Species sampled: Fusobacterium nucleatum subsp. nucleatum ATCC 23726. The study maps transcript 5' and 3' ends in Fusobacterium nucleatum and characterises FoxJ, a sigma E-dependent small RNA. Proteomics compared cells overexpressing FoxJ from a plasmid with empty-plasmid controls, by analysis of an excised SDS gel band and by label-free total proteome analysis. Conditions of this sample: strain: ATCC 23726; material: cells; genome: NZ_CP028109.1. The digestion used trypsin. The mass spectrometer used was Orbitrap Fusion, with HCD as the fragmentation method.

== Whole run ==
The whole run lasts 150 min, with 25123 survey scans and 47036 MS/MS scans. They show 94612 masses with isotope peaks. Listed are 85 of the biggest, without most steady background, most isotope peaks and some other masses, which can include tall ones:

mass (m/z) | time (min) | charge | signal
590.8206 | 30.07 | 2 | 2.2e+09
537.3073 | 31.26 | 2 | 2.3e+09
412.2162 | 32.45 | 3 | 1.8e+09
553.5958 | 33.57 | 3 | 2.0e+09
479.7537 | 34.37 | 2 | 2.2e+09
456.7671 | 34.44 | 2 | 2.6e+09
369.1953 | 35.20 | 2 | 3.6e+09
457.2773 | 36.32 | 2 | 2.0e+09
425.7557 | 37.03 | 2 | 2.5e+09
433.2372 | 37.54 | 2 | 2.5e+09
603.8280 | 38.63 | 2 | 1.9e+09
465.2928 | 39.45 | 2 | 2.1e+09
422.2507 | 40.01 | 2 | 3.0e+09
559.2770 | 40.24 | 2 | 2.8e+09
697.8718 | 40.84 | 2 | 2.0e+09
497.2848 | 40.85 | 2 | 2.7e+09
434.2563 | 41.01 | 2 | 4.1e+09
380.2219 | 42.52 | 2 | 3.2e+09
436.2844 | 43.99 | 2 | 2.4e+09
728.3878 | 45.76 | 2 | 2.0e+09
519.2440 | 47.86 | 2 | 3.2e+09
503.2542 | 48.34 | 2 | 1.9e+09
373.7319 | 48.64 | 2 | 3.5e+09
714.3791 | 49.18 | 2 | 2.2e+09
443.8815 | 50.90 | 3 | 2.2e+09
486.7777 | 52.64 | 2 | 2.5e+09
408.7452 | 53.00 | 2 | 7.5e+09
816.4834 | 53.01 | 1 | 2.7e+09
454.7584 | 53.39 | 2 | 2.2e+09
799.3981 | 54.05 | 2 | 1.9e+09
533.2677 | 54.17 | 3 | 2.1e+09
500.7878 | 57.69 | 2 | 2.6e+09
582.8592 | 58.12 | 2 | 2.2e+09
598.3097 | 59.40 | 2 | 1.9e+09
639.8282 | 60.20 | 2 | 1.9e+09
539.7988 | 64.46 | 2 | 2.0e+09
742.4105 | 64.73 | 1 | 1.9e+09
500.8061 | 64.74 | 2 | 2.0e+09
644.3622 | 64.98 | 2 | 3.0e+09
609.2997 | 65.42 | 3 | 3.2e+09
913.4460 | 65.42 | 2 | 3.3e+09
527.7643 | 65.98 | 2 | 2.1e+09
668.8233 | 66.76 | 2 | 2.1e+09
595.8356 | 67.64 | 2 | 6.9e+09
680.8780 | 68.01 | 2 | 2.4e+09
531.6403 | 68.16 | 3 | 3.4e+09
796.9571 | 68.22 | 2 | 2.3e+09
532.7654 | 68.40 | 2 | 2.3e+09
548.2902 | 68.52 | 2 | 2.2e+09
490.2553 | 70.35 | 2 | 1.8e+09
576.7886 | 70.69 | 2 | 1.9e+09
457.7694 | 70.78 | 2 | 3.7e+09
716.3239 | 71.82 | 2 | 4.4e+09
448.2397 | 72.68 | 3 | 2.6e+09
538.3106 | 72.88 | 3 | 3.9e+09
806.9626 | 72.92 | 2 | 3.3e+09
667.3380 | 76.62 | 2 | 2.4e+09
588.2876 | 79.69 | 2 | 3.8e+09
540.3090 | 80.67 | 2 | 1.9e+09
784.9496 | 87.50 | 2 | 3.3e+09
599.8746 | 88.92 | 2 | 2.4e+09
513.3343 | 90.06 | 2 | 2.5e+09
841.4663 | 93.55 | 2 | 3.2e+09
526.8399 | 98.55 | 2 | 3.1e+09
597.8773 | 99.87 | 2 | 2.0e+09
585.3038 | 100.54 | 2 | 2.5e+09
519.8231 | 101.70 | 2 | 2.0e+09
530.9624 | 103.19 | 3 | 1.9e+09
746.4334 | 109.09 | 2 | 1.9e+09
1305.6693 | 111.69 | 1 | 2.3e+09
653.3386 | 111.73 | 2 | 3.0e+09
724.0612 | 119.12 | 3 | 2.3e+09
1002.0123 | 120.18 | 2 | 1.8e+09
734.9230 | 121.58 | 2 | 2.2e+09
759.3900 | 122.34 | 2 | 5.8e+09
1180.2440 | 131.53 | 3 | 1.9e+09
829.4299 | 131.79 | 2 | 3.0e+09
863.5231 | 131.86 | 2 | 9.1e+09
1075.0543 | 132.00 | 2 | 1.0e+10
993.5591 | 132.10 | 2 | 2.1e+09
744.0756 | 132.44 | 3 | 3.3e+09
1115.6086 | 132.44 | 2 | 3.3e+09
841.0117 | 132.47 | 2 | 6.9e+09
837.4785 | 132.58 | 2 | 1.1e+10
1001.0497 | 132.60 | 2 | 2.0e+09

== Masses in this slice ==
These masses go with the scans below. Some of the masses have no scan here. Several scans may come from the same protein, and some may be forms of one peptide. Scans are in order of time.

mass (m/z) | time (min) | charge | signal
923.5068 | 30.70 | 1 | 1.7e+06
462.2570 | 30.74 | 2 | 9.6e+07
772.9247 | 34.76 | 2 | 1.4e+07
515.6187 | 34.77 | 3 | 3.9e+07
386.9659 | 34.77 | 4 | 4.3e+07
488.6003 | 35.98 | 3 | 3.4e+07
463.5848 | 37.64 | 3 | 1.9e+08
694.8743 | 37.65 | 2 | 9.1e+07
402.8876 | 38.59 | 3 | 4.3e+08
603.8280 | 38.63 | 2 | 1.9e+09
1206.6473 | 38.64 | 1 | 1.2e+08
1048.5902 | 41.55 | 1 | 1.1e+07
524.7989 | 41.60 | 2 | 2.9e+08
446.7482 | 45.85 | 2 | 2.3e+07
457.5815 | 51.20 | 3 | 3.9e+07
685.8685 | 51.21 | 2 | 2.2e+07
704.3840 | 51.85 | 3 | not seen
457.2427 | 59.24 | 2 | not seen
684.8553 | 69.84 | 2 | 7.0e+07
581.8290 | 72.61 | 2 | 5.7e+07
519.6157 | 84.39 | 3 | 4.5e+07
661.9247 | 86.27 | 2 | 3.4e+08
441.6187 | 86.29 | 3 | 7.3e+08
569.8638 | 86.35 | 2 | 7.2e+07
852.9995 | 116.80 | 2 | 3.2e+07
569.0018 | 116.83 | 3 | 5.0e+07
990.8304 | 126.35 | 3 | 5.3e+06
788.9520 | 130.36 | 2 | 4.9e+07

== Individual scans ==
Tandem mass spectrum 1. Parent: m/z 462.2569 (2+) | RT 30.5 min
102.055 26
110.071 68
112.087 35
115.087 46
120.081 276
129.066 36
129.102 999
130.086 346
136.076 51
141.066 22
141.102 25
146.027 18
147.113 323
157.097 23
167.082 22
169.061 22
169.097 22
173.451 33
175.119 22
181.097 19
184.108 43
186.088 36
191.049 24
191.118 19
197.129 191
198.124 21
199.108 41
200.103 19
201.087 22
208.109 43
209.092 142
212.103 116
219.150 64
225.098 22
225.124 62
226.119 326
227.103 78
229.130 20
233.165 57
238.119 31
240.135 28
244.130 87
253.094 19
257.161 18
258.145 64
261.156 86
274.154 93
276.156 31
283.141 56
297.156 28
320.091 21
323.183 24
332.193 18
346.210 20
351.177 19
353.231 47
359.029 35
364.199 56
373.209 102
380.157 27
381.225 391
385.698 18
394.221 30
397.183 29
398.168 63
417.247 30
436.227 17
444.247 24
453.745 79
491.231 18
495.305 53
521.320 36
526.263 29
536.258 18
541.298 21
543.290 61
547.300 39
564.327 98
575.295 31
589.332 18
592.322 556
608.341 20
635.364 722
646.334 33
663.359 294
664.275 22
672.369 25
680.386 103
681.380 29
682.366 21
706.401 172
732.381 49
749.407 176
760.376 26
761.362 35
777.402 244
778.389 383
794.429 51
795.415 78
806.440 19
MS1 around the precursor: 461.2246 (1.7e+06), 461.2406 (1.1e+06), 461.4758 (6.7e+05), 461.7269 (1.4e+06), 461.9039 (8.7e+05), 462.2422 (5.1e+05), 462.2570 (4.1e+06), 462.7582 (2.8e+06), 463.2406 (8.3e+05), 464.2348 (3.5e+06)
Matched peaks:
- 112.09: immonium R-NH3
- 129.10: y1-H2O
- 130.09: y1-NH3
- 147.11: y1
- 197.13: a2
- 225.12: b2
- 244.13: y2-NH3
- 261.16: y2
- 283.14: int PNA
- 332.19: y3
- 353.23: a3
- 364.20: b3-NH3
- 381.23: b3
- 397.18: int PNAN
- 453.75: precursor-NH3^2+
- 526.26: y5-NH3
- 543.29: y5
- 564.33: a5
- 575.30: b5-NH3
- 592.32: b5
- 635.36: a6
- 646.33: b6-NH3
- 663.36: b6
- 682.37: y6-NH3
- 749.41: a7
- 760.38: b7-NH3
- 777.40: b7
Top hit: [Gln->pyro-Glu]-QIRPNANK (confidence 99%)
Source protein: Small ribosomal subunit protein uS4 (rpsD, Q8RE43)

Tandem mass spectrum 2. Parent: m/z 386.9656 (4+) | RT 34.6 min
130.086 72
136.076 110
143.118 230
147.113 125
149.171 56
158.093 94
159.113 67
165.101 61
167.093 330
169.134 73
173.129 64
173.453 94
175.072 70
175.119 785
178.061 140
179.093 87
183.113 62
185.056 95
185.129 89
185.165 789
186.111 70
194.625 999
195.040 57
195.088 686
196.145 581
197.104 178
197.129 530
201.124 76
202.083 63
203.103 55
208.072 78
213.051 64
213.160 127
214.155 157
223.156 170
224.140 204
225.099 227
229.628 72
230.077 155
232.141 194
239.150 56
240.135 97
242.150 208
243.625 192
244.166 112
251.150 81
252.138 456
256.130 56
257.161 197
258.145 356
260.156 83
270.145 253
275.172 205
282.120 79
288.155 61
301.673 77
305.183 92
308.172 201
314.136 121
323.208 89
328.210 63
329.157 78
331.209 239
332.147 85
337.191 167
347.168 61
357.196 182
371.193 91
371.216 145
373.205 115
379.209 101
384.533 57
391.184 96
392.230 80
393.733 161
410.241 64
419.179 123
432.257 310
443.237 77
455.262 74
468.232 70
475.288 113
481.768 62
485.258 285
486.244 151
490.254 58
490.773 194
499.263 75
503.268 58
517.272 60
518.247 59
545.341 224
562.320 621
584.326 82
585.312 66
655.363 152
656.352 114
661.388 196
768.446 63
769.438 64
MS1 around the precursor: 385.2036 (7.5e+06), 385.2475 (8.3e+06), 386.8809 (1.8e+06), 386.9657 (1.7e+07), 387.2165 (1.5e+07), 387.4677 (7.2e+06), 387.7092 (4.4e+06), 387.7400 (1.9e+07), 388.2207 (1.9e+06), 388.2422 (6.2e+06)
Matched peaks:
- 130.09: y3^3+
- 158.09: y1-NH3
- 175.12: y1
- 186.11: y3-NH3^2+
- 194.63: y3^2+
- 214.16: a2
- 224.14: b2-H2O
- 242.15: b2
- 243.63: y4-NH3^2+
- 252.14: y4^2+
- 282.12: int SHG
- 301.67: y5^2+
- 308.17: int GHI
- 323.21: b3-H2O
- 329.16: int N[Deamidated]GR
- 332.15: int HGH
- 337.19: y6^2+
- 371.19: b7-H2O^2+
- 371.22: y3-NH3
- 373.21: y10^3+
- 379.21: int GHIA
- 393.73: y7^2+
- 410.24: b4-H2O
- 419.18: int SHGH
- 485.26: y4-H2O
- 486.24: y4-NH3
- 490.77: y9^2+
- 503.27: y4
- 585.31: y5-NH3
- 656.35: y6-NH3
- 769.44: y7-NH3
Top hit: QIVSHGHIAVN[Deamidated]GRR (confidence 99%)
Source protein: Small ribosomal subunit protein uS4 (rpsD, Q8RE43)

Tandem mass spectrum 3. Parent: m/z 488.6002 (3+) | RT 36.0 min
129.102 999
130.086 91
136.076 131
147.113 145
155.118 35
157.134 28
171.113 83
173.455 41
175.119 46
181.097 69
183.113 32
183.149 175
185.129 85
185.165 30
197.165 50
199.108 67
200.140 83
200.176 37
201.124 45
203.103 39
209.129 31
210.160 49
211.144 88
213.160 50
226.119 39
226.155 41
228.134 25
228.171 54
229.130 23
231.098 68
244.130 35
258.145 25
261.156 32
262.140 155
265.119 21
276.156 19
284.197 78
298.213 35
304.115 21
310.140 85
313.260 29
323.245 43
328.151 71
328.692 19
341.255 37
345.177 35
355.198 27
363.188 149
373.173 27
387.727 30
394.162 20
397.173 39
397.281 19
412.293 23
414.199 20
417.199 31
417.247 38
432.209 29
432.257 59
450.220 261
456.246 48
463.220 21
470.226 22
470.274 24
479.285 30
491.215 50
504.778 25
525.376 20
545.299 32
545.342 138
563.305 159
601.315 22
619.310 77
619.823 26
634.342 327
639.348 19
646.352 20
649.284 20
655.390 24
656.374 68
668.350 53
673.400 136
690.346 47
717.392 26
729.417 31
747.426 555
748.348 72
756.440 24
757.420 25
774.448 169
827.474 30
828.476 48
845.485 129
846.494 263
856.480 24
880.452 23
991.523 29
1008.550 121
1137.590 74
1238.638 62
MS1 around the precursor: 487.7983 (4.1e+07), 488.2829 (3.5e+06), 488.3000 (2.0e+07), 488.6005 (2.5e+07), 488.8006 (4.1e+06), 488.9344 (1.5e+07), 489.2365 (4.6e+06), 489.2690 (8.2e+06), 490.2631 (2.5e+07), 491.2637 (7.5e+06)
Matched peaks:
- 129.10: y1-H2O
- 130.09: y1-NH3
- 136.08: immonium Y
- 147.11: y1
- 209.13: b2-NH3
- 226.16: b2
- 258.15: y2-H2O
- 276.16: y2
- 310.14: int PTE-H2O
- 328.15: int PTE
- 328.69: y5-NH3^2+
- 387.73: y6^2+
- 394.16: int TEY
- 432.26: y3
- 456.25: b4
- 491.22: int PTEY
- 504.78: y8^2+
- 545.34: y4
- 619.31: b5
- 619.82: y10^2+
- 655.39: y5-H2O
- 656.37: y5-NH3
- 668.35: y11^2+
- 673.40: y5
- 690.35: b6
- 756.44: y6-H2O
- 757.42: y6-NH3
- 774.45: y6
- 827.47: y7-H2O
- 845.49: y7
- 991.52: y8-NH3
- 1008.55: y8
- 1137.59: y9
- 1238.64: y10
Top hit: KPTEYATQLREK (confidence 99%)
Source protein: Small ribosomal subunit protein uS4 (rpsD, Q8RE43)
Likely interfering peptide: KVIALSTDK, charge 2, m/z 487.80; its peaks: b2 228.17, y2 262.14, b3 341.26, y3 363.19, b4 412.29, y4 450.22, b5 525.38, y5 563.31, y6 634.34, y7 747.43, y8 846.49

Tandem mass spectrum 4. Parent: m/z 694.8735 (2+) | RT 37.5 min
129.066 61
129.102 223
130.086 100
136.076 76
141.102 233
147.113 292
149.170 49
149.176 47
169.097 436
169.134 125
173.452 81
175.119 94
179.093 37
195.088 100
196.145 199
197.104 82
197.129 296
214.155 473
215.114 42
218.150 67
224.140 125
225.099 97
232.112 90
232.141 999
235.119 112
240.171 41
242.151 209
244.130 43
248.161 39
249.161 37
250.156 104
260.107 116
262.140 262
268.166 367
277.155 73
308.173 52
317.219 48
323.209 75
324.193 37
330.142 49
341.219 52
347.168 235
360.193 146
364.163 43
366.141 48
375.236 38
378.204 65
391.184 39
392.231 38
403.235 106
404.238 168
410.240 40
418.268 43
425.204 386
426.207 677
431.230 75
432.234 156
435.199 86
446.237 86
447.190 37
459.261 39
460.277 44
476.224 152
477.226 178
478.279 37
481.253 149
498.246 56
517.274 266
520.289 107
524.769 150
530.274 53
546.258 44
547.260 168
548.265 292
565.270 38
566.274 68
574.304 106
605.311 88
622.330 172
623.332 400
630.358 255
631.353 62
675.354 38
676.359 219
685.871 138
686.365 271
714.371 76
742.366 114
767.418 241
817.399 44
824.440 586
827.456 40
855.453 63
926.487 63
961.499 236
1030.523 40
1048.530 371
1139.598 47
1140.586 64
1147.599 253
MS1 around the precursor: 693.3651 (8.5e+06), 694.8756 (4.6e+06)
Against scan 2, this peptide measures about 156.10 Da lighter. Recurring here: that scan's b2 and y1. Moved by the same mass: scan 2's y4 to 347.17 (y3 here).
Matched peaks:
- 175.12: y1
- 195.09: int HG
- 197.10: int SH-CO
- 214.16: a2
- 215.11: y2-NH3
- 224.14: b2-H2O
- 225.10: int SH
- 232.14: y2
- 242.15: b2
- 308.17: int GHI
- 323.21: b3-H2O
- 324.19: b3-NH3
- 330.14: y3-NH3
- 341.22: b3
- 347.17: y3
- 410.24: b4-H2O
- 446.24: y4
- 481.25: y9^2+
- 517.27: y5
- 524.77: y10^2+
- 574.30: y11^2+
- 605.31: b6-NH3
- 622.33: b6
- 630.36: y6
- 685.87: precursor-H2O^2+
- 686.37: precursor-NH3^2+
- 742.37: b7-NH3
- 767.42: y7
- 824.44: y8
- 855.45: b8-NH3
- 926.49: b9-NH3
- 961.50: y9
- 1030.52: y10-H2O
- 1048.53: y10
- 1139.60: b11-H2O
- 1140.59: b11-NH3
- 1147.60: y11
Top hit: QIVSHGHIAVN[Deamidated]GR (confidence 99%)
Source protein: Small ribosomal subunit protein uS4 (rpsD, Q8RE43)

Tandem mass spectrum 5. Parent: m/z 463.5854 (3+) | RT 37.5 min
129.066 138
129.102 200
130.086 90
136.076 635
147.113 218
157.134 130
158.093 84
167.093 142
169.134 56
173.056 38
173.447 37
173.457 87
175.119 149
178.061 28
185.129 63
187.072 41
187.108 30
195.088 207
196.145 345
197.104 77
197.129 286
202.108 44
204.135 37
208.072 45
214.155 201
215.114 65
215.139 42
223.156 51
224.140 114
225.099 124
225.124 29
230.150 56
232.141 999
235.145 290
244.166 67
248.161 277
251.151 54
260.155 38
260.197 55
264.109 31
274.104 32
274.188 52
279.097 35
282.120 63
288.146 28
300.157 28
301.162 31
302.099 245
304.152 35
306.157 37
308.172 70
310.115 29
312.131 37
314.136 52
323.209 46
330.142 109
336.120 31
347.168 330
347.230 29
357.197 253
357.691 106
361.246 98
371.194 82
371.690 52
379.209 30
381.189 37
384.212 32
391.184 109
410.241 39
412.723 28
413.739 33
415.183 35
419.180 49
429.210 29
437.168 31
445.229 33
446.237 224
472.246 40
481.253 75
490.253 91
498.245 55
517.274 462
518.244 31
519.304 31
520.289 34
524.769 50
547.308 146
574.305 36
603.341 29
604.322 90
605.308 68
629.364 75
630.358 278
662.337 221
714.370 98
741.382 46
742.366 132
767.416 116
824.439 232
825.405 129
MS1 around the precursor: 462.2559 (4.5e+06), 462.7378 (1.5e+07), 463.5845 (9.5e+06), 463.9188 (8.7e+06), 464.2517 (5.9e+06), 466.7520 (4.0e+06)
The same neutral mass as scan 4, at another charge and at about the same time. Recurring here: that scan's y4, y5, y6, y7, y8, y9^2+, y10^2+ and y11^2+.
Matched peaks:
- 158.09: y1-NH3
- 175.12: y1
- 214.16: a2
- 215.11: y2-NH3
- 224.14: b2-H2O
- 225.12: b2-NH3
- 232.14: y2
- 264.11: int SHG-H2O
- 282.12: int SHG
- 308.17: int GHI
- 323.21: b3-H2O
- 330.14: y3-NH3
- 347.17: y3
- 371.19: b7-H2O^2+
- 371.69: b7-NH3^2+
- 379.21: int GHIA
- 381.19: int VSHG
- 384.21: y7^2+
- 410.24: b4-H2O
- 412.72: y8^2+
- 419.18: int SHGH
- 429.21: y4-NH3
- 445.23: int HGHI
- 446.24: y4
- 481.25: y9^2+
- 517.27: y5
- 524.77: y10^2+
- 574.31: y11^2+
- 604.32: b6-H2O
- 605.31: b6-NH3
- 630.36: y6
- 741.38: b7-H2O
- 742.37: b7-NH3
- 767.42: y7
- 824.44: y8
Top hit: QIVSHGHIAVN[Deamidated]GR (confidence 99%)
Source protein: Small ribosomal subunit protein uS4 (rpsD, Q8RE43)

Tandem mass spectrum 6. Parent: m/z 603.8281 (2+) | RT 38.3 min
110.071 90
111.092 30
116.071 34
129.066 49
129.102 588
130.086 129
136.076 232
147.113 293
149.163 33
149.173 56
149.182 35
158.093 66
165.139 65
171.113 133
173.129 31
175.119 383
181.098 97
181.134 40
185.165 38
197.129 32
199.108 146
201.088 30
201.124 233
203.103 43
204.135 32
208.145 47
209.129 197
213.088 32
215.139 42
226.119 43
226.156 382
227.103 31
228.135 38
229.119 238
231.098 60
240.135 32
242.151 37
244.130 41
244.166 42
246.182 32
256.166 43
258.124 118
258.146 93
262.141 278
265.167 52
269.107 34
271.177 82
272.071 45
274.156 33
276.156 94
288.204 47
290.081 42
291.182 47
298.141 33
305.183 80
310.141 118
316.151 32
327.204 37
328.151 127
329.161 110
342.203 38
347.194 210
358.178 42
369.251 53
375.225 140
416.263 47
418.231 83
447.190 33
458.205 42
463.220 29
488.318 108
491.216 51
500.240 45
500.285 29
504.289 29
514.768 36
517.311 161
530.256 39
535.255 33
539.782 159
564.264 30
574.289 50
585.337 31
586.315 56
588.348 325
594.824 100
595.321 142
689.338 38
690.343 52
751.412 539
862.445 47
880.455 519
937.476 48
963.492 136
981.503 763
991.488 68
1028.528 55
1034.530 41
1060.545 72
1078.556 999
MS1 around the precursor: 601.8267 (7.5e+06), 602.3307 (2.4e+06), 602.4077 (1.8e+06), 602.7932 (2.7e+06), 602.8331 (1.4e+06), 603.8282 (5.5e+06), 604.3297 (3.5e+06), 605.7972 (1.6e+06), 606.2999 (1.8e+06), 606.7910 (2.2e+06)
Relative to scan 3, this peptide measures about 257.14 Da lighter. Shared peaks include that scan's b2 and b6. Moved by the same mass: scan 3's y3 to 175.12 (y1 here), y4 to 288.20 (y2 here), y5 to 416.26 (y3 here), y6 to 517.31 (y4 here), y7 to 588.35 (y5 here).
Matched peaks:
- 136.08: immonium Y
- 158.09: y1-NH3
- 171.11: int PT-CO
- 175.12: y1
- 181.10: int PT-H2O
- 199.11: int PT
- 203.10: int TE-CO
- 208.15: b2-H2O
- 209.13: b2-NH3
- 213.09: int TE-H2O
- 226.16: b2
- 231.10: int TE
- 242.15: int QL
- 271.18: y2-NH3
- 288.20: y2
- 310.14: int PTE-H2O
- 327.20: b3
- 328.15: int PTE
- 416.26: y3
- 491.22: int PTEY
- 500.29: y4-NH3
- 517.31: y4
- 539.78: y9^2+
- 588.35: y5
- 594.82: precursor-H2O^2+
- 595.32: precursor-NH3^2+
- 690.34: b6
- 751.41: y6
- 862.45: y7-H2O
- 880.46: y7
- 963.49: y8-H2O
- 981.50: y8
- 1060.55: y9-H2O
- 1078.56: y9
Top hit: KPTEYATQLR (confidence 99%)
Source protein: Small ribosomal subunit protein uS4 (rpsD, Q8RE43)

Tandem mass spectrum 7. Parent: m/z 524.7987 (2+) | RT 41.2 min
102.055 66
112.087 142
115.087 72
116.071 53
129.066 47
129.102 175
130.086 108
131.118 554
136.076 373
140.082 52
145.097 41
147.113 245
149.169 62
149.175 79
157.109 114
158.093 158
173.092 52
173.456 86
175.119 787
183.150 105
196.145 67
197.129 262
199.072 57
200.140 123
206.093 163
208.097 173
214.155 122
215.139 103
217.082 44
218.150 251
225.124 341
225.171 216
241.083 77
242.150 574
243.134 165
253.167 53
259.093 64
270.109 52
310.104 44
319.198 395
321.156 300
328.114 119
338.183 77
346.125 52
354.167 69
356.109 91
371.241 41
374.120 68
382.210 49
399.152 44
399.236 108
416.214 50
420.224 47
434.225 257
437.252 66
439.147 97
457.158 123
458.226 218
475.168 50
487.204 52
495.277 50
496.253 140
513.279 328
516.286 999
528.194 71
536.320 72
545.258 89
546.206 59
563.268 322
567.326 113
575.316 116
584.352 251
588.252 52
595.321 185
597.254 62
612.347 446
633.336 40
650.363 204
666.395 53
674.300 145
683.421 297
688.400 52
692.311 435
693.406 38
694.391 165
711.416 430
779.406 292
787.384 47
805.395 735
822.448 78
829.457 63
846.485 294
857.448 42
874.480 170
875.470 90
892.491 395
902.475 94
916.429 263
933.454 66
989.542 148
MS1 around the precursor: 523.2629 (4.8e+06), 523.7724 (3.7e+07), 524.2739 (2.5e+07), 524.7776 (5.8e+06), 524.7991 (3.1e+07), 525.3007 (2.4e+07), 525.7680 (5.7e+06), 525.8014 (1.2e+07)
Matched peaks:
- 102.06: immonium E
- 112.09: immonium R-NH3
- 136.08: immonium Y
- 157.11: y1-H2O
- 158.09: y1-NH3
- 175.12: y1
- 253.17: b2-NH3
- 321.16: y2-NH3
- 338.18: y2
- 371.24: a3
- 382.21: b3-NH3
- 399.24: b3
- 420.22: y3-NH3
- 437.25: y3
- 496.25: b4-NH3
- 513.28: b4
- 516.29: precursor-NH3^2+
- 536.32: y4
- 584.35: a5
- 595.32: b5-NH3
- 612.35: b5
- 633.34: y5-NH3
- 650.36: y5
- 683.42: a6
- 693.41: b6-H2O
- 694.39: b6-NH3
- 711.42: b6
- 779.41: y6
- 846.49: a7
- 857.45: b7-NH3
- 874.48: b7
- 875.47: y7-NH3
- 892.49: y7
Top hit: RLENVVYR (confidence 99%)
Source protein: Small ribosomal subunit protein uS4 (rpsD, Q8RE43)
Likely interfering peptide: IQIEEDTAK, charge 2, m/z 523.77; its peaks: y1 147.11, y2 218.15, b2 242.15, y3 319.20, y4 434.23, y5 563.27, y6 692.31, y7 805.40, y8 933.45

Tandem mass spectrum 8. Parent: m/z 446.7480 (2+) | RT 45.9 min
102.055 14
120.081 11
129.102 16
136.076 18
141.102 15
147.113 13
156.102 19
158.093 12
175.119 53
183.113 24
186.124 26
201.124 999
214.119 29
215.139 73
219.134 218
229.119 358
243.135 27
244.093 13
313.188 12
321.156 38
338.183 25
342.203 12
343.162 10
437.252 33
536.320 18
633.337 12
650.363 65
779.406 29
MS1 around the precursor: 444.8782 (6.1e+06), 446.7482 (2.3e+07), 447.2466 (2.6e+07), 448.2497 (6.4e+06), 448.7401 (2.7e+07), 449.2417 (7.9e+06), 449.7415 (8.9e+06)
Against scan 7, this peptide measures about 156.10 Da lighter. Shared peaks include scan 7's y1, y2, y3, y4, y5 and y6. Moved by the same mass: scan 7's b3 to 243.14 (b2 here).
Matched peaks:
- 102.06: immonium E
- 136.08: immonium Y
- 158.09: y1-NH3
- 175.12: y1
- 215.14: a2
- 243.14: b2
- 321.16: y2-NH3
- 338.18: y2
- 437.25: y3
- 536.32: y4
- 633.34: y5-NH3
- 650.36: y5
- 779.41: y6
Top hit: LENVVYR (confidence 99%)
Source protein: Small ribosomal subunit protein uS4 (rpsD, Q8RE43)

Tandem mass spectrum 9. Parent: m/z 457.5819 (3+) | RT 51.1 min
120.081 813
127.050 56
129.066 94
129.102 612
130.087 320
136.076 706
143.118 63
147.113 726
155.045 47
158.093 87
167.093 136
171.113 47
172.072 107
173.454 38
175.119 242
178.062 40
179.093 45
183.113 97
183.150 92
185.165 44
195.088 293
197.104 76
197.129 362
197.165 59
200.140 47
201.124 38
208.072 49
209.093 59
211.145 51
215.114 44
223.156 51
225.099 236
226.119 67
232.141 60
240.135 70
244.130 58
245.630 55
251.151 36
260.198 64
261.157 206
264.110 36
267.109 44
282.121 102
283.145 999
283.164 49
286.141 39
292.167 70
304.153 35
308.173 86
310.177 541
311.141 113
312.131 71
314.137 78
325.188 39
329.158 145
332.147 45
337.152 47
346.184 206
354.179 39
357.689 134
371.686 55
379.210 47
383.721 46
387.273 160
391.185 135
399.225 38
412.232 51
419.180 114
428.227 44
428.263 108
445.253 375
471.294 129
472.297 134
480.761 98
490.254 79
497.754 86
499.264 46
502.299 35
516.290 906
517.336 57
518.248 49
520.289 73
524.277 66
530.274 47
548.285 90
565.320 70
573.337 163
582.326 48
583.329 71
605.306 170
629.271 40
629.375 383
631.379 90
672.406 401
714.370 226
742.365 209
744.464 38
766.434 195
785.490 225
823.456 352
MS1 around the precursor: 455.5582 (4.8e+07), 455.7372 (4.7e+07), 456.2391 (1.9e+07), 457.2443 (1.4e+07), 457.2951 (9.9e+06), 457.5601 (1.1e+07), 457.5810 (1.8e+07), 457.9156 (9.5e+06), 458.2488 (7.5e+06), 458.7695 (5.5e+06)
Matched peaks:
- 158.09: y1-NH3
- 175.12: y1
- 197.13: a2
- 215.11: y2-NH3
- 232.14: y2
- 264.11: int SHG-H2O
- 282.12: int SHG
- 308.17: int GHI
- 329.16: y3-NH3
- 332.15: int HGH
- 346.18: y3
- 371.69: b7^2+
- 379.21: int GHIA
- 383.72: y7^2+
- 412.23: y8^2+
- 419.18: int SHGH
- 428.23: b8^2+
- 445.25: y4
- 480.76: y9^2+
- 499.26: y5-NH3
- 516.29: y5
- 520.29: a5
- 524.28: y10^2+
- 530.27: b5-H2O
- 548.29: b5
- 605.31: b6
- 629.38: y6
- 714.37: a7
- 742.37: b7
- 766.43: y7
- 823.46: y8
Top hit: [Gln->pyro-Glu]-QIVSHGHIAVNGR (confidence 99%)
Source protein: Small ribosomal subunit protein uS4 (rpsD, Q8RE43)

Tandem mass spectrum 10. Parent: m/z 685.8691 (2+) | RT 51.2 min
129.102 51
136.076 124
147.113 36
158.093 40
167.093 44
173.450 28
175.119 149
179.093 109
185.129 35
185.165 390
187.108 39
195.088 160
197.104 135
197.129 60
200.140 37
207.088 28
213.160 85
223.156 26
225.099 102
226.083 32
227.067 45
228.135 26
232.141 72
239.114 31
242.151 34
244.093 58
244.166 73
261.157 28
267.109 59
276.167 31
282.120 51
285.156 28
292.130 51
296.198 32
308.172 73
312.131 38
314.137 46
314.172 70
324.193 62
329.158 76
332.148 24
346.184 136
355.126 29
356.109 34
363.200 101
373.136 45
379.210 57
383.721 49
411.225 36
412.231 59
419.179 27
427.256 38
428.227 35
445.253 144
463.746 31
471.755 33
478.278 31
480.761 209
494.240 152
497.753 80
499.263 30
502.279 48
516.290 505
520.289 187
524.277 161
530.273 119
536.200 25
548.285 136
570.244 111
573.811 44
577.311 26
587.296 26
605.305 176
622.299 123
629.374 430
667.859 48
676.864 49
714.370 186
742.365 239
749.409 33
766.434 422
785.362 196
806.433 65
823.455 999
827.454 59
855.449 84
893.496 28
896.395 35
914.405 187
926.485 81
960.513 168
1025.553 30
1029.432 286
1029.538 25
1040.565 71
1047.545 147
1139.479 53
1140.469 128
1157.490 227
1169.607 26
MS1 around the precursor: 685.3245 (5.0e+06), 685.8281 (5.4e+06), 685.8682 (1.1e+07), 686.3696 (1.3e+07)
The same neutral mass as scan 9, in a different charge state and at about the same time. The peaks in common include scan 9's y5, y6, y7, y7^2+, y8, y8^2+, y9^2+ and y10^2+.
Matched peaks:
- 158.09: y1-NH3
- 167.09: int HG-CO
- 175.12: y1
- 185.13: int IA
- 187.11: int VS
- 195.09: int HG
- 197.10: int SH-CO
- 197.13: a2
- 207.09: int SH-H2O
- 225.10: int SH
- 232.14: y2
- 282.12: int SHG
- 285.16: int AVN
- 296.20: a3
- 308.17: int GHI
- 324.19: b3
- 329.16: y3-NH3
- 332.15: int HGH
- 346.18: y3
- 379.21: int GHIA
- 383.72: y7^2+
- 411.23: b4
- 412.23: y8^2+
- 419.18: int SHGH
- 428.23: b8^2+
- 445.25: y4
- 463.75: b9^2+
- 480.76: y9^2+
- 499.26: y5-NH3
- 516.29: y5
- 520.29: a5
- 524.28: y10^2+
- 530.27: b5-H2O
- 548.29: b5
- 573.81: y11^2+
- 577.31: a6
- 587.30: b6-H2O
- 605.31: b6
- 629.37: y6
- 676.86: precursor-H2O^2+
- 714.37: a7
- 742.37: b7
- 749.41: y7-NH3
- 766.43: y7
- 806.43: y8-NH3
- 823.46: y8
- 827.45: a8
- 855.45: b8
- 926.49: b9
- 960.51: y9
- 1025.55: b10
- 1029.54: y10-H2O
- 1047.55: y10
Top hit: [Gln->pyro-Glu]-QIVSHGHIAVNGR (confidence 99%)
Source protein: Small ribosomal subunit protein uS4 (rpsD, Q8RE43)
Likely interfering peptide: VIQDEYQMSTR, charge 2, m/z 685.32; its peaks: b2 213.16, y2 276.17, y3 363.20, y4 494.24, y5 622.30, y6 785.36, y7 914.41, y8 1029.43, y9 1157.49

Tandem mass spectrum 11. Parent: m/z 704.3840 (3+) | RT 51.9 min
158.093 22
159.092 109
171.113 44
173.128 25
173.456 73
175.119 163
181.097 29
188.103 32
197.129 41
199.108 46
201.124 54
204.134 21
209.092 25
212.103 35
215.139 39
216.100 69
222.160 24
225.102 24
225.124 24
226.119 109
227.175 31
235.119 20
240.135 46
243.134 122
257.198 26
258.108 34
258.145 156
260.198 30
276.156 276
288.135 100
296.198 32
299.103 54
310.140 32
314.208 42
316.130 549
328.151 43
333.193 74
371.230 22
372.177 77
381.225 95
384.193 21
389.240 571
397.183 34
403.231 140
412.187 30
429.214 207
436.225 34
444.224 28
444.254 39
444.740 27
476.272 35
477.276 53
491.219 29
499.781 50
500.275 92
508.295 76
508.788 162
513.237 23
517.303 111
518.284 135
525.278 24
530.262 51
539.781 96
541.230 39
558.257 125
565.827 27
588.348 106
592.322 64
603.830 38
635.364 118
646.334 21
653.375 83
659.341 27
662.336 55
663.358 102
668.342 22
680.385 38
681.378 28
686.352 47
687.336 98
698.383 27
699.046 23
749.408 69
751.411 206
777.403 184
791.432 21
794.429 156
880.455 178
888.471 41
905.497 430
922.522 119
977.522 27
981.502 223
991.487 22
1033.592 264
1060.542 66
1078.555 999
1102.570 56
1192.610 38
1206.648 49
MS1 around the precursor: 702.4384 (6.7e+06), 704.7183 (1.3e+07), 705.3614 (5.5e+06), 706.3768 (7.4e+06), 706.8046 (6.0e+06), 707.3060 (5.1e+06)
Against scan 1, this peptide measures about 1187.63 Da heavier. Recurring here: that scan's b2, b3, b5, b6 and b7.
Matched peaks:
- 158.09: y1-NH3
- 171.11: int PT-CO
- 175.12: y1
- 181.10: int PT-H2O
- 197.13: a2
- 199.11: int PT
- 212.10: int PN
- 225.12: b2
- 257.20: int KK
- 310.14: int PTE-H2O
- 328.15: int PTE
- 381.23: b3
- 397.18: int PNAN
- 444.74: b8-NH3^2+
- 508.30: b9-H2O^2+
- 508.79: b9-NH3^2+
- 525.28: int PNANK
- 539.78: y9^2+
- 565.83: b10^2+
- 588.35: y5
- 592.32: b5
- 603.83: y10^2+
- 635.36: a6
- 646.33: b6-NH3
- 653.38: int PNANKK
- 663.36: b6
- 698.38: precursor-H2O^3+
- 749.41: a7
- 751.41: y6
- 777.40: b7
- 880.46: y7
- 888.47: b8-NH3
- 905.50: b8
- 981.50: y8
- 1033.59: b9
- 1060.54: y9-H2O
- 1078.56: y9
- 1206.65: y10
Top hit: [Gln->pyro-Glu]-QIRPNANKKPTEYATQLR (confidence 99%)
Source protein: Small ribosomal subunit protein uS4 (rpsD, Q8RE43)

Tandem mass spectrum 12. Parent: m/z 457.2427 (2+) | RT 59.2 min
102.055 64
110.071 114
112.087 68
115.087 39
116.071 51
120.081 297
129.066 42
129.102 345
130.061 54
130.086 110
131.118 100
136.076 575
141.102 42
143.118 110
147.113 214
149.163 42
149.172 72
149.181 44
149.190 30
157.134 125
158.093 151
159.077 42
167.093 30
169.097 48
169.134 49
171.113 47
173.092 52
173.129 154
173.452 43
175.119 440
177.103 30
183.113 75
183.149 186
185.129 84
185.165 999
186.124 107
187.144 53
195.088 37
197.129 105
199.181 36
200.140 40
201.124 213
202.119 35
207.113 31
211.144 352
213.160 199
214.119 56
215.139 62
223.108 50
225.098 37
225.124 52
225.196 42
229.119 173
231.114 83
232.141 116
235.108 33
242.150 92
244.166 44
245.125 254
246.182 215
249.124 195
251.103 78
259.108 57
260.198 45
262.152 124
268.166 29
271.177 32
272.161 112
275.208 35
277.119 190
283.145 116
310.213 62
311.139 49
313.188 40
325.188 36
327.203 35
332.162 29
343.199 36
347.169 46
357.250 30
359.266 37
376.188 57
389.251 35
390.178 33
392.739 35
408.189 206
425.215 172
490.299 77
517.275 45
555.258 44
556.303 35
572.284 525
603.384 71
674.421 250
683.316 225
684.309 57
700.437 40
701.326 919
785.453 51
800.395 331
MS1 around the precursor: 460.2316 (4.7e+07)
Matched peaks:
- 102.06: immonium E
- 112.09: immonium R-NH3
- 120.08: immonium F
- 136.08: immonium Y
- 158.09: y1-NH3
- 175.12: y1
- 185.17: a2
- 201.12: int VE-CO
- 213.16: b2
- 223.11: int YS-CO
- 229.12: int VE
- 245.13: y2-NH3
- 249.12: int EF-CO
- 251.10: int YS
- 259.11: int EF-H2O
- 262.15: y2
- 277.12: int EF
- 283.15: int FY-CO
- 311.14: int FY
- 376.19: int VEF
- 408.19: y3-NH3
- 425.22: y3
- 555.26: y4-NH3
- 572.28: y4
- 683.32: y5-H2O
- 701.33: y5
- 800.40: y6
Top hit: IVEFYSR (confidence 99%)
Source protein: Small ribosomal subunit protein uS4 (rpsD, Q8RE43)

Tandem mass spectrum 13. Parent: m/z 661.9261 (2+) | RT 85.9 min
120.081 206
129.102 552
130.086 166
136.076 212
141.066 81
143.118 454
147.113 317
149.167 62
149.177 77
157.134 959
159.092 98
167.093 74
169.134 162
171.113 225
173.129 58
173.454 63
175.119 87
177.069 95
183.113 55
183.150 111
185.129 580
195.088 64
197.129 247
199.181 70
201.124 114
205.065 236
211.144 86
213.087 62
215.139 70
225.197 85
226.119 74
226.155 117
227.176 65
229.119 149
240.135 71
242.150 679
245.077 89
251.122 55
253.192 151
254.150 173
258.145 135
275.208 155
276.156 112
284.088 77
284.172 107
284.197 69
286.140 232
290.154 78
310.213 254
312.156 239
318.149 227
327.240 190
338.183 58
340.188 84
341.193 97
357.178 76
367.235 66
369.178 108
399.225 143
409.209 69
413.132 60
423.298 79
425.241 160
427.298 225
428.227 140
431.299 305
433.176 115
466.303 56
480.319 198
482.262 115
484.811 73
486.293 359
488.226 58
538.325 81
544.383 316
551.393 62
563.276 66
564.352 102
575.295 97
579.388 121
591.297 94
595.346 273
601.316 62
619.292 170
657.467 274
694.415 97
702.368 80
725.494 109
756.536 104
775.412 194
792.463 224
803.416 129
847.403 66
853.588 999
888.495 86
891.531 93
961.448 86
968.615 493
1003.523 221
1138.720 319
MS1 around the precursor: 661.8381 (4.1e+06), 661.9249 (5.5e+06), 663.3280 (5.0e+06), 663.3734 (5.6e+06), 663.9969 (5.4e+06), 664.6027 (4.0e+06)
Matched peaks:
- 129.10: y1-H2O
- 130.09: y1-NH3
- 147.11: y1
- 157.13: a2
- 185.13: b2
- 242.15: b3
- 275.21: y2
- 284.20: int LGI
- 286.14: int GID
- 310.21: int PVI
- 312.16: int DPV
- 399.23: int LGID
- 423.30: int PVIL
- 425.24: int IDPV
- 427.30: y8^2+
- 431.30: y4
- 480.32: int PVILG
- 484.81: y9^2+
- 544.38: y5
- 579.39: int PVILGV
- 657.47: y6
- 756.54: y7
- 853.59: y8
- 968.62: y9
- 1138.72: y11
Top hit: ALGIDPVILGVKK (confidence 99%)
Source protein: Small ribosomal subunit protein uS4 (rpsD, Q8RE43)

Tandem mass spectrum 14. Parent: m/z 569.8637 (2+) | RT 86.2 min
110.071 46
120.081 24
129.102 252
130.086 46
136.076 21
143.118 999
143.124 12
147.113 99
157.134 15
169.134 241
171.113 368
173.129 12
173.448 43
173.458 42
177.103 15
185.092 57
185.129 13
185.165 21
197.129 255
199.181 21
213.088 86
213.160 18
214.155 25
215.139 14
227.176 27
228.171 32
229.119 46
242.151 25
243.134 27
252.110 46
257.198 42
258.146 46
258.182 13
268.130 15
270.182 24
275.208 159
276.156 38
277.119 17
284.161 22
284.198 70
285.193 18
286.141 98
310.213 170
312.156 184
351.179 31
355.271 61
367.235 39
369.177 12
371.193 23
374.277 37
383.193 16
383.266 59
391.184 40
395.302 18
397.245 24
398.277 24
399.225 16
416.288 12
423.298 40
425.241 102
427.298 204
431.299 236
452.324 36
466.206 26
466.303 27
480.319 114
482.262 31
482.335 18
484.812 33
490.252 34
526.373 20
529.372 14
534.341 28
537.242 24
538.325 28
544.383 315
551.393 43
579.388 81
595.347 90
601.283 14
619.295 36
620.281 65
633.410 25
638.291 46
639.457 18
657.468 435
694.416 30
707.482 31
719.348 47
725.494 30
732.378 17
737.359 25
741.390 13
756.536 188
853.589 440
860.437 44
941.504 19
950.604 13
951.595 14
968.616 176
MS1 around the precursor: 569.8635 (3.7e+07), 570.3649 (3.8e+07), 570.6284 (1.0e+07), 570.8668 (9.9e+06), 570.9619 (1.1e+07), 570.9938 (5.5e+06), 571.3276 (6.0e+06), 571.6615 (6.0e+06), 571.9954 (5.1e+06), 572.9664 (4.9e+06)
Compared with scan 13, the neutral mass is about 184.12 Da lighter. Shared peaks include scan 13's y4, y5, y6, y7, y8, y8^2+, y9 and y9^2+.
Matched peaks:
- 129.10: y1-H2O
- 130.09: y1-NH3
- 143.12: a2
- 147.11: y1
- 169.13: int PV-CO
- 171.11: b2
- 185.09: int DP-CO
- 185.17: int VI-CO
- 197.13: int PV
- 199.18: int IL-CO
- 213.09: int DP
- 213.16: int VI
- 227.18: int IL
- 228.17: int VK
- 229.12: int ID
- 257.20: y2-H2O
- 258.15: a3
- 258.18: y2-NH3
- 268.13: b3-H2O
- 270.18: int LGV
- 275.21: y2
- 284.20: int ILG
- 285.19: int GVK
- 286.14: b3
- 310.21: int PVI
- 312.16: int DPV
- 374.28: y3
- 383.19: b4
- 383.27: int VILG
- 398.28: int LGVK
- 423.30: int PVIL
- 425.24: int IDPV
- 427.30: y8^2+
- 431.30: y4
- 480.32: int PVILG
- 482.26: b5
- 484.81: y9^2+
- 544.38: y5
- 579.39: int PVILGV
- 595.35: b6
- 657.47: y6
- 756.54: y7
- 853.59: y8
- 950.60: y9-H2O
- 951.60: y9-NH3
- 968.62: y9
Top hit: GIDPVILGVKK (confidence 99%)
Source protein: Small ribosomal subunit protein uS4 (rpsD, Q8RE43)

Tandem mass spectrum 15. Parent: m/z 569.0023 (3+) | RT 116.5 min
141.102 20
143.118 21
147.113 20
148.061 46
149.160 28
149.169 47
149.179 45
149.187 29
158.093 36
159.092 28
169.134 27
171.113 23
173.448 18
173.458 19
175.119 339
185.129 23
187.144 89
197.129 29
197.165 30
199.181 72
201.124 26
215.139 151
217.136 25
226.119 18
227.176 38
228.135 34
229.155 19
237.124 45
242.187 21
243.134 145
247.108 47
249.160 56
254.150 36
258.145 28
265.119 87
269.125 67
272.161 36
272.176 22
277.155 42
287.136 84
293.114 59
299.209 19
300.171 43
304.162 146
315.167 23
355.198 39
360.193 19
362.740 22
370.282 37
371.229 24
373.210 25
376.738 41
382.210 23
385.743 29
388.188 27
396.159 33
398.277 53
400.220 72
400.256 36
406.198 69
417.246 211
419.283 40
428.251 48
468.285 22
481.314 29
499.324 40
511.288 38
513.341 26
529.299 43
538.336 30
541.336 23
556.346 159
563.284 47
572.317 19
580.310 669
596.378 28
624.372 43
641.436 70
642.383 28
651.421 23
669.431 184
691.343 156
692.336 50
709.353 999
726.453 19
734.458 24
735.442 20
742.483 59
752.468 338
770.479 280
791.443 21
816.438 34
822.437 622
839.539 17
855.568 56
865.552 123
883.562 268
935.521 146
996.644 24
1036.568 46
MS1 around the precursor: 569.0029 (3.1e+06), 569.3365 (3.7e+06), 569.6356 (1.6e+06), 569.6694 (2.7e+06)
Matched peaks:
- 141.10: b3-H2O^2+
- 143.12: int LG-CO
- 158.09: y1-NH3
- 171.11: int LG
- 175.12: y1
- 187.14: int LT-CO
- 197.13: int LT-H2O
- 199.18: int LI-CO
- 201.12: int VT
- 215.14: int LT
- 227.18: int LI
- 242.19: b2
- 243.13: int IE
- 249.16: int YL-CO
- 254.15: int TGL-H2O
- 258.15: int GVT
- 265.12: int EY-CO
- 272.16: int TGL
- 277.16: int YL
- 287.14: y2-NH3
- 293.11: int EY
- 299.21: b3
- 304.16: y2
- 315.17: int GVTG
- 370.28: a4
- 371.23: int LGVT
- 373.21: int TGLT
- 376.74: b8-H2O^2+
- 385.74: b8^2+
- 388.19: int IEY-H2O
- 398.28: b4
- 400.22: y3-NH3
- 406.20: int IEY
- 417.25: y3
- 481.31: b5-H2O
- 499.32: b5
- 538.34: b6-H2O
- 556.35: b6
- 563.28: y4-NH3
- 580.31: y4
- 641.44: a7
- 651.42: b7-H2O
- 669.43: b7
- 691.34: y5-H2O
- 709.35: y5
- 742.48: a8
- 752.47: b8-H2O
- 770.48: b8
- 822.44: y6
- 855.57: a9
- 865.55: b9-H2O
- 883.56: b9
- 935.52: y7
- 996.64: b10
- 1036.57: y8
Top hit: KLGVTGLTLIEYLER (confidence 99%)
Source protein: Small ribosomal subunit protein uS4 (rpsD, Q8RE43)

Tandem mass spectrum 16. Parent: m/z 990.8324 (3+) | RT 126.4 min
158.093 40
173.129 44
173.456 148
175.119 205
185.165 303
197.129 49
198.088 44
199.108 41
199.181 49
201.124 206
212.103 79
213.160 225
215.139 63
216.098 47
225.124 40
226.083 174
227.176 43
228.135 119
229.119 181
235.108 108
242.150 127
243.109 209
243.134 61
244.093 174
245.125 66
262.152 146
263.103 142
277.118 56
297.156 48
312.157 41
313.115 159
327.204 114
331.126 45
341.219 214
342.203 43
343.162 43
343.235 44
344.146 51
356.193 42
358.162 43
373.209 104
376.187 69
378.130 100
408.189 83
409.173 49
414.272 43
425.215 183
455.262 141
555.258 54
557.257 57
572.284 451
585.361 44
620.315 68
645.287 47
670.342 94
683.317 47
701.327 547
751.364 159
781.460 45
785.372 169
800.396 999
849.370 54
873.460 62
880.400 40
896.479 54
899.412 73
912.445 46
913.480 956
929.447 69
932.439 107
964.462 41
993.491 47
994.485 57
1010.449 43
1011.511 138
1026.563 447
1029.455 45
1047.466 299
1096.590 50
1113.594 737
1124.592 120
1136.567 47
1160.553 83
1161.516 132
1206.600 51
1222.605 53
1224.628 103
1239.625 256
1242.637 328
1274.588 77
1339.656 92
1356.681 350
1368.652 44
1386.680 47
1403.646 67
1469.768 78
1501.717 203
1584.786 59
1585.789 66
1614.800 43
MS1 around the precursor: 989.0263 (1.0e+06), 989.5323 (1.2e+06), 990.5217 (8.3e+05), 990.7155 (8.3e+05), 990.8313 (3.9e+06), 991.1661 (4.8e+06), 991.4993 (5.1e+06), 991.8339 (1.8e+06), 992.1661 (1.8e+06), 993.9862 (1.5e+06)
Compared with scan 12, the neutral mass is about 2057.00 Da heavier. The peaks in common include scan 12's y1, y2, y3, y4, y5 and y6.
Matched peaks:
- 158.09: y1-NH3
- 173.13: int SL-CO
- 175.12: y1
- 185.17: a2
- 199.11: int PT
- 199.18: int LI-CO
- 201.12: int SL
- 212.10: int NP
- 213.16: b2
- 216.10: int NE-CO
- 226.08: int NE-H2O
- 227.18: int LI
- 228.14: int LN
- 229.12: int DL
- 235.11: int DF-CO
- 242.15: int LQ
- 243.11: int QN
- 244.09: int NE
- 245.13: y2-NH3
- 262.15: y2
- 263.10: int DF
- 277.12: int EF
- 313.12: int NES-H2O
- 327.20: int PTK
- 331.13: int NES
- 341.22: b3
- 342.20: int IVE
- 343.16: int DLN
- 344.15: int DDL
- 356.19: int LQN
- 376.19: int LDF
- 378.13: int DFD
- 408.19: y3-NH3
- 425.22: y3
- 455.26: b4
- 555.26: y4-NH3
- 557.26: int PTKDD
- 572.28: y4
- 620.32: b11^2+
- 670.34: int PTKDDL
- 683.32: y5-H2O
- 701.33: y5
- 751.36: b13^2+
- 781.46: b7
- 800.40: y6
- 896.48: b8
- 913.48: y7
- 929.45: b16^2+
- 994.49: b9-NH3
- 1011.51: b9
- 1026.56: y8
- 1113.59: y9
- 1124.59: b10
- 1222.61: b11-NH3
- 1224.63: y10-H2O
- 1239.63: b11
- 1242.64: y10
- 1339.66: y11-NH3
- 1356.68: y11
- 1386.68: b12
- 1469.77: y12
- 1501.72: b13
- 1584.79: y13
- 1585.79: y13 isotope
- 1614.80: b14
Top hit: VLQNPTKDDLDFDLNESLIVEFYSR (confidence 99%)
Source protein: Small ribosomal subunit protein uS4 (rpsD, Q8RE43)

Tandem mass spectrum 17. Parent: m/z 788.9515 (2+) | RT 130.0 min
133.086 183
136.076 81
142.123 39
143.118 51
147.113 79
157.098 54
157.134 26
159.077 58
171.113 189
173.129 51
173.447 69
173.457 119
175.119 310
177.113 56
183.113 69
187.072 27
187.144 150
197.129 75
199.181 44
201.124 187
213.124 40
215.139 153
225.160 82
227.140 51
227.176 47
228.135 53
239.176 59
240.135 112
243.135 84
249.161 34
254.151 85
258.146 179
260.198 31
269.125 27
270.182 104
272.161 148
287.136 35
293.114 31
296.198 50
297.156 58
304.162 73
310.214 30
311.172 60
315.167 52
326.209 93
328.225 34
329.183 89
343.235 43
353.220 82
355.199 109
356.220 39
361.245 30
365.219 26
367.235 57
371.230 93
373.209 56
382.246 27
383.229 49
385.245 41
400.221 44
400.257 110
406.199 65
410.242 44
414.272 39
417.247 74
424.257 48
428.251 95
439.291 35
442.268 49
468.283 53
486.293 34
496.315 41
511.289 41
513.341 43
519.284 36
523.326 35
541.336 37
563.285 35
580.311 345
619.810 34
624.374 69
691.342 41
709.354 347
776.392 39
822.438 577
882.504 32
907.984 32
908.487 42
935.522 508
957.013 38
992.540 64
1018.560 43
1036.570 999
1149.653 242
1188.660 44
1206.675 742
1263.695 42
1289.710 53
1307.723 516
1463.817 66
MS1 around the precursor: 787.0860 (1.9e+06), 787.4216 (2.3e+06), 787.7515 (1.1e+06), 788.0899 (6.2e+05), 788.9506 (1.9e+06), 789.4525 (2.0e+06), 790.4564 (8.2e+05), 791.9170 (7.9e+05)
Relative to scan 15, this peptide measures about 128.10 Da lighter. Shared peaks include that scan's y1, y2, y3, y4, y5, y6, y7 and y8. Shifted by that mass: scan 15's b3 to 171.11 (b2 here), b4 to 270.18 (b3 here), b5 to 371.23 (b4 here), b6 to 428.25 (b5 here), b7 to 541.34 (b6 here).
Matched peaks:
- 136.08: immonium Y
- 143.12: a2
- 157.10: int GV
- 159.08: int TG
- 171.11: b2
- 173.13: int VT-CO
- 175.12: y1
- 183.11: int VT-H2O
- 187.14: int LT-CO
- 197.13: int LT-H2O
- 199.18: int LI-CO
- 201.12: int VT
- 215.14: int LT
- 227.18: int LI
- 240.14: int GVT-H2O
- 243.14: int IE
- 254.15: int TGL-H2O
- 258.15: int GVT
- 270.18: b3
- 272.16: int TGL
- 287.14: y2-NH3
- 293.11: int EY
- 304.16: y2
- 310.21: int LTL-H2O
- 315.17: int GVTG
- 328.23: int LTL
- 343.24: a4
- 353.22: b4-H2O
- 356.22: int LIE
- 371.23: b4
- 373.21: int TGLT
- 385.25: int GLTL
- 400.22: y3-NH3
- 400.26: a5
- 406.20: int IEY
- 410.24: b5-H2O
- 417.25: y3
- 428.25: b5
- 513.34: a6
- 519.28: int LIEY
- 523.33: b6-H2O
- 541.34: b6
- 563.29: y4-NH3
- 580.31: y4
- 624.37: b7-H2O
- 691.34: y5-H2O
- 709.35: y5
- 822.44: y6
- 935.52: y7
- 1018.56: y8-H2O
- 1036.57: y8
- 1149.65: y9
- 1188.66: y10-H2O
- 1206.68: y10
- 1289.71: y11-H2O
- 1307.72: y11
- 1463.82: y13
Top hit: LGVTGLTLIEYLER (confidence 99%)
Source protein: Small ribosomal subunit protein uS4 (rpsD, Q8RE43)

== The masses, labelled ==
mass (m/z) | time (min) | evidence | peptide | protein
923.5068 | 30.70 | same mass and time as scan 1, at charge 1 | [Gln->pyro-Glu]-QIRPNANK | rpsD
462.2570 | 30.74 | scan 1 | [Gln->pyro-Glu]-QIRPNANK | rpsD
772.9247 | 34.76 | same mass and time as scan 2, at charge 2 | QIVSHGHIAVN[Deamidated]GRR | rpsD
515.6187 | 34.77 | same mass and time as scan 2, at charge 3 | QIVSHGHIAVN[Deamidated]GRR | rpsD
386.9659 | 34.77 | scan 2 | QIVSHGHIAVN[Deamidated]GRR | rpsD
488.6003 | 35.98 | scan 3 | KPTEYATQLREK | rpsD
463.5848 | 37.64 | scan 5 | QIVSHGHIAVN[Deamidated]GR | rpsD
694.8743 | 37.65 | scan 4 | QIVSHGHIAVN[Deamidated]GR | rpsD
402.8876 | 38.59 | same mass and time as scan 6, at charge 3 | KPTEYATQLR | rpsD
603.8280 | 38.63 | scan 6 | KPTEYATQLR | rpsD
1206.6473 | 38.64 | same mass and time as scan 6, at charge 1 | KPTEYATQLR | rpsD
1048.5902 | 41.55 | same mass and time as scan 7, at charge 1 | RLENVVYR | rpsD
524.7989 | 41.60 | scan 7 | RLENVVYR | rpsD
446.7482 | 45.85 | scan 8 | LENVVYR | rpsD
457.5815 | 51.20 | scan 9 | [Gln->pyro-Glu]-QIVSHGHIAVNGR | rpsD
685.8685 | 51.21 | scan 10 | [Gln->pyro-Glu]-QIVSHGHIAVNGR | rpsD
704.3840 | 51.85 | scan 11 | [Gln->pyro-Glu]-QIRPNANKKPTEYATQLR | rpsD
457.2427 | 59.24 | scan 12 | IVEFYSR | rpsD
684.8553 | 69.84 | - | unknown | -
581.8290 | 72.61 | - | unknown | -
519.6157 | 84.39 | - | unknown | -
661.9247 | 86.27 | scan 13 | ALGIDPVILGVKK | rpsD
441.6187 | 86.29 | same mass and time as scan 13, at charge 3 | ALGIDPVILGVKK | rpsD
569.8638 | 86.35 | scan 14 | GIDPVILGVKK | rpsD
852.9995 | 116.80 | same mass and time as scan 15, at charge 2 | KLGVTGLTLIEYLER | rpsD
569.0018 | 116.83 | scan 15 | KLGVTGLTLIEYLER | rpsD
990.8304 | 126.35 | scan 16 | VLQNPTKDDLDFDLNESLIVEFYSR | rpsD
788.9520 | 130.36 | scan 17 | LGVTGLTLIEYLER | rpsD

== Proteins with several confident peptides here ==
- Scans 1, 2, 3, 4, 5, 6, 7, 8, 9, 10, 11, 12, 13, 14, 15, 16 and 17: 14 peptides of Small ribosomal subunit protein uS4 (rpsD, Q8RE43). These scans cover residues 14-26, 31-50, 74-96, 108-121 and 171-195 of its 195 residues.